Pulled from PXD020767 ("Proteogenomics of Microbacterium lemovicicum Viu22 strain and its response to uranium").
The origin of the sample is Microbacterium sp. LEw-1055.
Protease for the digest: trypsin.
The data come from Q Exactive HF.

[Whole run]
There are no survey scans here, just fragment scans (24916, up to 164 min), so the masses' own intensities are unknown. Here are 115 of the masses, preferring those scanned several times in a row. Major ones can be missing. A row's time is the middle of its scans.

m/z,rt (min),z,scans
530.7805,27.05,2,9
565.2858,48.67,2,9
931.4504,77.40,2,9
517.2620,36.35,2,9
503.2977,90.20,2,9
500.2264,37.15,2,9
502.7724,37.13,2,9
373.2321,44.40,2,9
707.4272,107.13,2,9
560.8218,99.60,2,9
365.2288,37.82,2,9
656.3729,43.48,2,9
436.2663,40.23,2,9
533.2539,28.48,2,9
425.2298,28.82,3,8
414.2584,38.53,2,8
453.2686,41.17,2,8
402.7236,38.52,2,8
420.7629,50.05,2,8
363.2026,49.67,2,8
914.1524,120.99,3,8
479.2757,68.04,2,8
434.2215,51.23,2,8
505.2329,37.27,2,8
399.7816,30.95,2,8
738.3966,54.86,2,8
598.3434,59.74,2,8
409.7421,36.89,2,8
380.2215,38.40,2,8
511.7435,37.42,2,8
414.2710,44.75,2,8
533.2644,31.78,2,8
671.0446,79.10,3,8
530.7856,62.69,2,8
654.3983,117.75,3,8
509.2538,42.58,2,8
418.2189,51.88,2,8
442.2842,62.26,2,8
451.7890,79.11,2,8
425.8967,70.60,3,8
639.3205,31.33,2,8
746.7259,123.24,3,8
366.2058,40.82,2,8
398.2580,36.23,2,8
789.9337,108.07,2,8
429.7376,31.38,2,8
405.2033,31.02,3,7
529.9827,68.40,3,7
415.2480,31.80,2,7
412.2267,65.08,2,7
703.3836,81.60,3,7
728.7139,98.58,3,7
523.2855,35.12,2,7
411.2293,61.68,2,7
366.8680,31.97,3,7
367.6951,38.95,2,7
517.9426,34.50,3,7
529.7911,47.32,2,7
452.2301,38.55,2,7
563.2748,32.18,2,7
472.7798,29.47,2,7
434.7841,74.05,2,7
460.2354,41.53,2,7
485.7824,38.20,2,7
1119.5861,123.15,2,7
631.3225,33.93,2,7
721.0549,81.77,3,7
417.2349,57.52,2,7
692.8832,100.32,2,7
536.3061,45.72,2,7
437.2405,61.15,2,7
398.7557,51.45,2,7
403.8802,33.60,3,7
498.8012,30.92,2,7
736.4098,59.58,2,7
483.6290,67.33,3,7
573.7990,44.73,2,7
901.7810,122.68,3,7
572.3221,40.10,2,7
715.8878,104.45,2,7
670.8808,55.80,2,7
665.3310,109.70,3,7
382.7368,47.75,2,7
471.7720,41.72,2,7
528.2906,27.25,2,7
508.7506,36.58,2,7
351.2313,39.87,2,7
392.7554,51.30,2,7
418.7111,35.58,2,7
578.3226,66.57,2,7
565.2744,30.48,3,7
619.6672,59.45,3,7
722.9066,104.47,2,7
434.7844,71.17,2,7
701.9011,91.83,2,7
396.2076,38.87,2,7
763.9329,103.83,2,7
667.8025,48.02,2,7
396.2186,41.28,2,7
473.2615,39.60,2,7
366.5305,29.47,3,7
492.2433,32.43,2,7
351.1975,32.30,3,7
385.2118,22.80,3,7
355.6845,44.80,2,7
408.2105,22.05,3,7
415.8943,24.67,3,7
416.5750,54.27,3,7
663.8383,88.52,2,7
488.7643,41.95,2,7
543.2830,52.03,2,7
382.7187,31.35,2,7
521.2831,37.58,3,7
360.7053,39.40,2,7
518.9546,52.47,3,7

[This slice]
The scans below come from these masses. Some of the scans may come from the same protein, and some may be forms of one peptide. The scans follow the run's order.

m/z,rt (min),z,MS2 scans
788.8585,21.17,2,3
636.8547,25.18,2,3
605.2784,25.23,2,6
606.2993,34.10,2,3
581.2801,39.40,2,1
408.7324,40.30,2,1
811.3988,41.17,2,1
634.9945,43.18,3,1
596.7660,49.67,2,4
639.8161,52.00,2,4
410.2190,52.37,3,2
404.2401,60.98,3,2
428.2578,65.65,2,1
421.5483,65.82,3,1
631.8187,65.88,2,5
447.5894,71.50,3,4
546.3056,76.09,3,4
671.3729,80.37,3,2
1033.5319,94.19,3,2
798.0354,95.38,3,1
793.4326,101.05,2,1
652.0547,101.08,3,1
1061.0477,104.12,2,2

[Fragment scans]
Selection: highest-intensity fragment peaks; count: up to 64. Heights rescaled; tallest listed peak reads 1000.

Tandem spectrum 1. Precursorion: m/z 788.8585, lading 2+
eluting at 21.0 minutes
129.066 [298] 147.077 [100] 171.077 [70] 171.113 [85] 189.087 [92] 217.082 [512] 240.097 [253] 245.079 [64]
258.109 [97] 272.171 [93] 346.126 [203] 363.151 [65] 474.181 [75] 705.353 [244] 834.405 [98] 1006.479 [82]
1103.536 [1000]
Suggested sequence: TDEQPTAESSSTAPR - 0.99
Fragment assignments: 1103.54: y11; 217.08: b2; 240.10: int. EQ-H2O; 705.35: y7; 346.13: b3; 834.41: y8; 258.11: int. EQ; 272.17: y2; 189.09: a2; 1006.48: y10; 474.18: b4; 363.15: int. SSST; 245.08: int. DE

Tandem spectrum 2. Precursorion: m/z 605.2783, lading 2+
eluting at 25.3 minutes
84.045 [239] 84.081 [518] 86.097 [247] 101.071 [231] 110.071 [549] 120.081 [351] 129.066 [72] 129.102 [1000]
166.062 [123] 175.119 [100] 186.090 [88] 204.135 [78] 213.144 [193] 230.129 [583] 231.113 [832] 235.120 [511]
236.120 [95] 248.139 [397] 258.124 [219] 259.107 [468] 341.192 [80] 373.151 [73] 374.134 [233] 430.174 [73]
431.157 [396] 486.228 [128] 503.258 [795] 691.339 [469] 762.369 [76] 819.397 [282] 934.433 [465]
Suggested sequence: QFDGASTPSGSR - 0.99
Fragment assignments: 503.26: y5; 691.34: y7; 259.11: b2-NH3; 934.43: y10; 248.14: a2; 431.16: b4-NH3; 120.08: imm F; 819.40: y9; 84.05: imm Q-NH3; 374.13: b3-NH3; 101.07: a1; 258.12: b2-H2O; 486.23: y5-NH3; 175.12: y1; 762.37: y8; 373.15: b3-H2O; 430.17: b4-H2O; 129.07: int. GA

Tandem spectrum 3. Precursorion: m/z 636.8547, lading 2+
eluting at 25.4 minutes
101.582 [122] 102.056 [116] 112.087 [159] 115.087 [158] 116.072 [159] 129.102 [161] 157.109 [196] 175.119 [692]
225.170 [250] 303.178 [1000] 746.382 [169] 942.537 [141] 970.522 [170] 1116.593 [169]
Suggested sequence: RITGVSVQEQR - 0.90
Source protein: Small ribosomal subunit protein bS18 (rpsR, A0A4Y3QM23, Microbacterium testaceum)
Fragment assignments: 303.18: y2; 175.12: y1; 157.11: y1-H2O; 970.52: b9; 1116.59: y10; 746.38: y6; 112.09: imm R-NH3; 942.54: a9; 102.06: imm E

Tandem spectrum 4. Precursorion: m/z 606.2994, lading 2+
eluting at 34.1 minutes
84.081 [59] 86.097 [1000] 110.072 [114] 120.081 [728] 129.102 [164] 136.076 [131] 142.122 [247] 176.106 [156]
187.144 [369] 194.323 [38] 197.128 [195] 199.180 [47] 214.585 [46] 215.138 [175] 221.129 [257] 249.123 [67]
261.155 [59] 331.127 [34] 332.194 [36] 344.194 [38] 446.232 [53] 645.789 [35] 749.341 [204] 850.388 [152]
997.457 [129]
Suggested sequence: ITFTSSENANK - 0.99
Fragment assignments: 86.10: imm L/I; 120.08: imm F; 187.14: a2; 221.13: int. TF-CO; 749.34: y7; 197.13: b2-H2O; 215.14: b2; 129.10: y1-H2O; 850.39: y8; 997.46: y9; 249.12: int. TF; 84.08: imm K-NH3; 261.16: y2; 446.23: y4; 344.19: b3-H2O; 332.19: y3; 331.13: int. SEN

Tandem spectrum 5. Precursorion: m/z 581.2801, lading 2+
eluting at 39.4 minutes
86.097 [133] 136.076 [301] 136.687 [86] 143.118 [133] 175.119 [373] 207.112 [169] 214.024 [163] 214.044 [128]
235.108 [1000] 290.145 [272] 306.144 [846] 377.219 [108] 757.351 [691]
Suggested sequence: YAAVPGTPDDR - 0.99
Fragment assignments: 235.11: b2; 306.14: b3; 757.35: y7; 175.12: y1; 136.08: imm Y; 290.15: y2; 207.11: a2

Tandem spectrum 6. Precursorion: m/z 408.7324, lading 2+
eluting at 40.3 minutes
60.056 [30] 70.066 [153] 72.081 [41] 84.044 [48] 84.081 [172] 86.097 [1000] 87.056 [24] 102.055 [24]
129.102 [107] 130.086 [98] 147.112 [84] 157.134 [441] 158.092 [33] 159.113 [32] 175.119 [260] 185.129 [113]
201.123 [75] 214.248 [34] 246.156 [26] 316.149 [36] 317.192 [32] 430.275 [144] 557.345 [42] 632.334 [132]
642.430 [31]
Suggested sequence: ALSDLAAR - 0.99
Fragment assignments: 86.10: imm L/I; 157.13: a2; 175.12: y1; 430.28: y4; 632.33: y6; 185.13: b2; 201.12: int. LS; 316.15: int. LSD; 158.09: y1-NH3; 317.19: y3; 246.16: y2

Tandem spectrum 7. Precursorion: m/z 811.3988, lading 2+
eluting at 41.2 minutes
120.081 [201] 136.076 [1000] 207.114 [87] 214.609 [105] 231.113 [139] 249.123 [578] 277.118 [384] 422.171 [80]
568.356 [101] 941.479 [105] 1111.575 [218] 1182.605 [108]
Suggested sequence: EFYAGLDEEHKGVK - 0.90
Fragment assignments: 136.08: imm Y; 249.12: a2; 277.12: b2; 1111.58: y10; 120.08: imm F; 1182.61: y11; 568.36: y5; 422.17: b3-H2O

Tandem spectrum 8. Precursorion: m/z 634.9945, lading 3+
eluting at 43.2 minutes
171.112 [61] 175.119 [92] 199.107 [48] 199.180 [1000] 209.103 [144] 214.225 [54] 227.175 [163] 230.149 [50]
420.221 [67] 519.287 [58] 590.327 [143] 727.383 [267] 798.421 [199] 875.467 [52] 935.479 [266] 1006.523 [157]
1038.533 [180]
Suggested sequence: LIEDDPTLAHAHAVSASR - 0.99
Fragment assignments: 199.18: a2; 727.38: y7; 935.48: y9; 798.42: y8; 227.18: b2; 1006.52: y10; 209.10: int. AH; 590.33: y6; 175.12: y1; 420.22: y4; 171.11: int. AV; 519.29: y5; 199.11: int. PT

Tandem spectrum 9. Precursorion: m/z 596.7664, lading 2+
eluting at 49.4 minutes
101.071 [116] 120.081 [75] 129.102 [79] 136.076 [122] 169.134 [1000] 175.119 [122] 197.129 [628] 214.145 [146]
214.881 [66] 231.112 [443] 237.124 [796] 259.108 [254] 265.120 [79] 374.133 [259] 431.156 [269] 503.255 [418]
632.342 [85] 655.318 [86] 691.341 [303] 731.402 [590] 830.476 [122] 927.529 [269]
Relative to scan 2, this peptide measures about 17.02 Da lighter. Recurring here: scan 2's y1, y5 and y7.
Suggested sequence: [-17.0265]-QFDGASTPSGSR - 0.99
Fragment assignments: 231.11: a2; 503.26: y5; 691.34: y7; 431.16: b4; 374.13: b3; 259.11: b2; 175.12: y1; 101.07: imm Q; 120.08: imm F

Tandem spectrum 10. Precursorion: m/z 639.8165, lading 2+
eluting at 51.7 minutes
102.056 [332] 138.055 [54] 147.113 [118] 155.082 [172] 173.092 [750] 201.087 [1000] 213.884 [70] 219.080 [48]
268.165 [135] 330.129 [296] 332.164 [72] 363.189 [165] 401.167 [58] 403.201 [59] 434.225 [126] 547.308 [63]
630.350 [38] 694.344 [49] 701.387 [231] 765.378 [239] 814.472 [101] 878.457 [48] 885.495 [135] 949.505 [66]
Suggested sequence: AEEAIAM[+15.9949]IASEK - 0.99
Fragment assignments: 201.09: b2; 173.09: a2; 102.06: imm E; 330.13: b3; 765.38: y7; 701.39: y7-CH4SO; 363.19: y3; 434.23: y4; 147.11: y1; 814.47: y8-CH4SO; 332.16: int. IAM[+15.9949]; 949.51: y9; 547.31: y5; 403.20: int. AIAM[+15.9949]; 401.17: b4; 694.34: y6; 219.08: int. AM[+15.9949]; 878.46: y8; 630.35: y6-CH4SO

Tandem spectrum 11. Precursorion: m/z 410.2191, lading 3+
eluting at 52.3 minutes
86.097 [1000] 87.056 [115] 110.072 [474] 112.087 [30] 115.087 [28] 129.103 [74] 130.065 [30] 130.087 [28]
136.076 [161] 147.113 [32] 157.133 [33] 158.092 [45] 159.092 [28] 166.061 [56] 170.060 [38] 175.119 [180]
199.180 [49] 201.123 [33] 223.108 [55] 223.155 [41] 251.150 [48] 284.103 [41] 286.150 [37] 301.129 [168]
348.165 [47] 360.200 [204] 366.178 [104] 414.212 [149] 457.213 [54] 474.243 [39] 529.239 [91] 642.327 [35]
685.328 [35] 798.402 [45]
Suggested sequence: LYHLDLNGQR - 0.90; else LYHIDLNGQR - 0.10
Source protein: Xylose isomerase (xylA, A0A147F4J9, Microbacterium testaceum)
Fragment assignments (best match): 86.10: imm L/I; 110.07: imm H; 360.20: y3; 175.12: y1; 301.13: int. YH; 136.08: imm Y; 414.21: b3; 87.06: imm N; 366.18: int. HLD; 529.24: int. YHLD; 457.21: y4-NH3; 251.15: int. HL; 158.09: y1-NH3; 223.16: int. HL-CO; 474.24: y4; 286.15: y2-NH3; 685.33: y6-NH3; 642.33: b5; 112.09: imm R-NH3

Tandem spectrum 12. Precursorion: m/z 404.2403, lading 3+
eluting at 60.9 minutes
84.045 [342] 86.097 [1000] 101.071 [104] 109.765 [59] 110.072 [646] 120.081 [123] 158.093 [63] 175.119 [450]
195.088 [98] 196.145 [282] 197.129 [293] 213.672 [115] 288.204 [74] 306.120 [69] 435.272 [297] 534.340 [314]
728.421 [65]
Suggested sequence: QLLQGHVFLR - 0.99
Source protein: SseB protein N-terminal domain-containing protein (MTE01_01460, A0A4Y3QG75, Microbacterium testaceum)
Fragment assignments: 86.10: imm L/I; 110.07: imm H; 175.12: y1; 84.05: imm Q-NH3; 534.34: y4; 435.27: y3; 120.08: imm F; 101.07: a1; 195.09: int. GH; 288.20: y2; 728.42: y6; 158.09: y1-NH3

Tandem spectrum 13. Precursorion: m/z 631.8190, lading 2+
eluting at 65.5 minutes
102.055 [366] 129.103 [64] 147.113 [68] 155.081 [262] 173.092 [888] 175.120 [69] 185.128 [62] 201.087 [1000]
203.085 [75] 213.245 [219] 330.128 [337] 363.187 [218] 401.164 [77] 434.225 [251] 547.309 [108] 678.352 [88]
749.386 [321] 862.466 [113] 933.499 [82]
Compared with scan 10, this peptide measures about 16.00 Da lighter. Recurring here: that scan's b2, b3, b4, y1, y3, y4 and y5. Moved by the same mass: scan 10's y6 to 678.35, y7 to 749.39, y8 to 862.47, y9 to 933.50.
Suggested sequence: AEEAIAMIASEK - 0.99
Fragment assignments: 201.09: b2; 173.09: a2; 102.06: imm E; 330.13: b3; 749.39: y7; 434.23: y4; 363.19: y3; 862.47: y8; 547.31: y5; 678.35: y6; 933.50: y9; 401.16: b4; 203.09: int. AM; 147.11: y1; 129.10: y1-H2O; 185.13: int. AI

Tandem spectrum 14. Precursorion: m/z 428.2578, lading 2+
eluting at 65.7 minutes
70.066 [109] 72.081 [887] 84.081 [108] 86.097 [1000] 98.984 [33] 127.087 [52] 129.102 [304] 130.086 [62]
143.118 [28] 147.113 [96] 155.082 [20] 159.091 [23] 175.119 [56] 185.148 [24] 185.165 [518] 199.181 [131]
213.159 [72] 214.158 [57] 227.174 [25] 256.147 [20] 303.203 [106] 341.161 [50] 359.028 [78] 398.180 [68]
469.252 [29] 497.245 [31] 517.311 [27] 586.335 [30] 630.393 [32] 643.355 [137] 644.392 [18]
Suggested sequence: VLGPWGVK - 0.95
Source protein: Cystathionine gamma-synthase (metB, A0A4Y3QMQ4, Microbacterium testaceum)
Fragment assignments: 86.10: imm L/I; 72.08: imm V; 185.17: a2; 129.10: y1-H2O; 643.36: y6; 70.07: imm P; 84.08: imm K-NH3; 303.20: y3; 147.11: y1; 213.16: b2; 398.18: int. GPWG; 130.09: y1-NH3; 127.09: int. GP-CO; 341.16: int. GPW; 586.34: y5; 159.09: imm W; 155.08: int. GP

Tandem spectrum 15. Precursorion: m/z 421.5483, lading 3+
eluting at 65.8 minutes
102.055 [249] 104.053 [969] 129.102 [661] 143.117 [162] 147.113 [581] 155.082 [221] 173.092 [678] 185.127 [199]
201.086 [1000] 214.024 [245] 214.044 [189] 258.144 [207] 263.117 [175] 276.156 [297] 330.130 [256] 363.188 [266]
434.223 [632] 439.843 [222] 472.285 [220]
Same neutral mass as scan 13, in a different charge state and at about the same time. Recurring here: scan 13's b2, b3, y1, y3 and y4.
Suggested sequence: AEEAIAMIASEK - 0.99
Fragment assignments: 201.09: b2; 104.05: imm M; 173.09: a2; 129.10: y1-H2O; 434.22: y4; 147.11: y1; 276.16: y2; 363.19: y3; 330.13: b3; 102.06: imm E; 258.14: y2-H2O; 185.13: int. AI

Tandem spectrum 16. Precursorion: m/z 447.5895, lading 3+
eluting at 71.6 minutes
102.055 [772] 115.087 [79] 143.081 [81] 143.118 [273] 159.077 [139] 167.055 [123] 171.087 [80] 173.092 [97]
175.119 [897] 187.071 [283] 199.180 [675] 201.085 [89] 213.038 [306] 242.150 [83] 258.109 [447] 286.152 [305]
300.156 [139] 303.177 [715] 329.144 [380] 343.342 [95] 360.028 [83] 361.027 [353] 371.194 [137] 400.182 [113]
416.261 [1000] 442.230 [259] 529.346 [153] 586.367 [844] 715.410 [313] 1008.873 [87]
Suggested sequence: IIADAAAEGLIQR - 0.90
Source protein: Small ribosomal subunit protein uS2 (rpsB, A0A147EVH8, Microbacterium testaceum)
Fragment assignments: 416.26: y3; 175.12: y1; 586.37: y5; 102.06: imm E; 303.18: y2; 199.18: a2; 258.11: int. ADA; 329.14: int. ADAA; 715.41: y6; 286.15: y2-NH3; 187.07: int. AD; 529.35: y4; 300.16: int. IAD; 159.08: int. AD-CO; 371.19: int. IADA; 173.09: int. AE-CO; 201.09: int. AE; 242.15: int. IQ; 143.08: int. AA; 115.09: int. AA-CO

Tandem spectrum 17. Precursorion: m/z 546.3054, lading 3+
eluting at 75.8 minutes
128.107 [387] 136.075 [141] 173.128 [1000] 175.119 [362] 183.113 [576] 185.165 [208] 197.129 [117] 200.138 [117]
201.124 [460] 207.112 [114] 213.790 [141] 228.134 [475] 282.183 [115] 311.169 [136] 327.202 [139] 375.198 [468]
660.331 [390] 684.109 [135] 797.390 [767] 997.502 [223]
Suggested sequence: VTVLNLTVHAVDAER - 0.90
Fragment assignments: 173.13: a2; 797.39: y7; 183.11: b2-H2O; 228.13: int. LN; 375.20: y3; 201.12: b2; 660.33: y6; 175.12: y1; 997.50: y9; 327.20: int. VLN; 200.14: int. LN-CO; 282.18: b3-H2O

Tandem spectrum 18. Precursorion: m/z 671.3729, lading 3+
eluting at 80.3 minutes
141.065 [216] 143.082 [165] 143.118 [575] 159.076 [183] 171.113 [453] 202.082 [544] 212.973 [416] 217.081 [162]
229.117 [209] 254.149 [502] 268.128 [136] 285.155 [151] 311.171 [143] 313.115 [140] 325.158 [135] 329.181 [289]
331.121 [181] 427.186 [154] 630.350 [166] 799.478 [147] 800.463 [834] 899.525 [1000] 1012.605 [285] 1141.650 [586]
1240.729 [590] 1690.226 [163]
Suggested sequence: GTLGINSEVEIVGLRPTQ[+0.9840]K - 0.85
Fragment assignments: 899.53: y8; 800.46: y7; 1240.73: y11; 1141.65: y10; 143.12: int. LG-CO; 202.08: int. NS; 254.15: b3-H2O; 171.11: int. LG; 329.18: b4; 1012.61: y9; 141.07: b2-H2O; 229.12: y4-NH3^2; 159.08: b2; 331.12: int. NSE; 630.35: y5; 217.08: int. SE; 285.16: int. GIN; 311.17: b4-H2O; 313.12: int. NSE-H2O

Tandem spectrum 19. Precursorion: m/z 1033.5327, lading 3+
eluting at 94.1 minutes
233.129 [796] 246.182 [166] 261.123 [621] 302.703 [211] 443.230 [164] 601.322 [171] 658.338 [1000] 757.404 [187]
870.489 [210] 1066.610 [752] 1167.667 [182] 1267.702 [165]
Suggested sequence: ETPTADQKLDDGTPYISVTPVLVGPEEVK - 0.90
Fragment assignments: 658.34: y6; 233.13: int. PY-CO; 1066.61: y10; 261.12: int. PY; 870.49: y8; 757.40: y7; 1167.67: y11; 601.32: y5; 246.18: y2

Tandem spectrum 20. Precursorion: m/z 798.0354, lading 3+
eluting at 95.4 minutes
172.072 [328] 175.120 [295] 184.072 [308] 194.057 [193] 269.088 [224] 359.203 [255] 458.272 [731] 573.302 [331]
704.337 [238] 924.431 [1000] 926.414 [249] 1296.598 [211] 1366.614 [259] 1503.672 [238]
Suggested sequence: GNGGEVDLFHAEEIGYMDVSPR - 0.90
Fragment assignments: 924.43: y8; 458.27: y4; 573.30: y5; 172.07: b2; 175.12: y1; 1366.61: y12; 359.20: y3; 704.34: y6; 1503.67: y13; 269.09: b4-NH3

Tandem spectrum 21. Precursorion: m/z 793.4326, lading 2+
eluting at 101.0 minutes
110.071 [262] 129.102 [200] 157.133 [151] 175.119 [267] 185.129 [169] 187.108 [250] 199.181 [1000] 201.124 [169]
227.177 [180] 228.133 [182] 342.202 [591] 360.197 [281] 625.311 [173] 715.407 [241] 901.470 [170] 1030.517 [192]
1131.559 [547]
Suggested sequence: LLDLTEADLLEGGAR - 0.90
Fragment assignments: 199.18: a2; 342.20: b3; 1131.56: y11; 360.20: y4; 175.12: y1; 715.41: y7; 1030.52: y10; 227.18: b2; 901.47: y9

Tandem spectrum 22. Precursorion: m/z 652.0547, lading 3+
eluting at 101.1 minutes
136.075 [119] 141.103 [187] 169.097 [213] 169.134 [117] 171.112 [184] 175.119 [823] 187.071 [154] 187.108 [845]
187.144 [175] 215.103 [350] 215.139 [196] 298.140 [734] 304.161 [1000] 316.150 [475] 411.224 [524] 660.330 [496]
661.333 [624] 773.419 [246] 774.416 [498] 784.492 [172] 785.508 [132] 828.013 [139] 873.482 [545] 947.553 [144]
Suggested sequence: none found

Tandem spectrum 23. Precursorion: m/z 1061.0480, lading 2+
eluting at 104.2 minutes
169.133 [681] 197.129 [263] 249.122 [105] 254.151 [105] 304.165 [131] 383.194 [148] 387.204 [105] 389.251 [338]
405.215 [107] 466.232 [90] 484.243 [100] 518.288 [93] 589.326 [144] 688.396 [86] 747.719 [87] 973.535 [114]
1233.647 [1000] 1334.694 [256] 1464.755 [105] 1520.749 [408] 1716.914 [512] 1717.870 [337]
Suggested sequence: VGFTPVGETPYGEVVAETRI - 0.99
Fragment assignments: 1233.65: y11; 169.13: int. PV-CO; 1716.91: y16; 1520.75: y14; 389.25: y3; 197.13: int. PV; 1334.69: y12; 383.19: int. PVGE; 589.33: y5; 304.17: b3; 973.54: y9; 405.22: b4; 249.12: int. FT; 254.15: int. PVG; 387.20: b4-H2O; 484.24: int. PVGET; 518.29: y4; 688.40: y6

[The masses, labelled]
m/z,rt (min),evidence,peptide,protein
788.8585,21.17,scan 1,TDEQPTAESSSTAPR,-
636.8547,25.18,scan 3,RITGVSVQEQR,rpsR
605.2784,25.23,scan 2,QFDGASTPSGSR,-
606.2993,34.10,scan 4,ITFTSSENANK,-
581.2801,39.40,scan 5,YAAVPGTPDDR,-
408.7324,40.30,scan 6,ALSDLAAR,-
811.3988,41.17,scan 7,EFYAGLDEEHKGVK,-
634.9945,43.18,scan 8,LIEDDPTLAHAHAVSASR,-
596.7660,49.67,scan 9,[-17.0265]-QFDGASTPSGSR,-
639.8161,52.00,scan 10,AEEAIAM[+15.9949]IASEK,-
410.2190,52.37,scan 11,LYHLDLNGQR,xylA
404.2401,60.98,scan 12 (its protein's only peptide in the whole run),QLLQGHVFLR,SseB protein N-terminal domain-containing protein (A0A4Y3QG75) (rests on one peptide)
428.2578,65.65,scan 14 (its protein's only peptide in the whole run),VLGPWGVK,metB (rests on one peptide)
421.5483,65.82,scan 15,AEEAIAMIASEK,-
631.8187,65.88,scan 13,AEEAIAMIASEK,-
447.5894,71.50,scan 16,IIADAAAEGLIQR,rpsB
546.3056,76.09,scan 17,VTVLNLTVHAVDAER,-
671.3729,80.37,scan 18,GTLGINSEVEIVGLRPTQ[+0.9840]K,-
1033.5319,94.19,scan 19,ETPTADQKLDDGTPYISVTPVLVGPEEVK,-
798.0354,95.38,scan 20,GNGGEVDLFHAEEIGYMDVSPR,-
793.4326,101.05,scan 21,LLDLTEADLLEGGAR,-
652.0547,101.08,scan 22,no label,-
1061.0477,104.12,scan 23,VGFTPVGETPYGEVVAETRI,-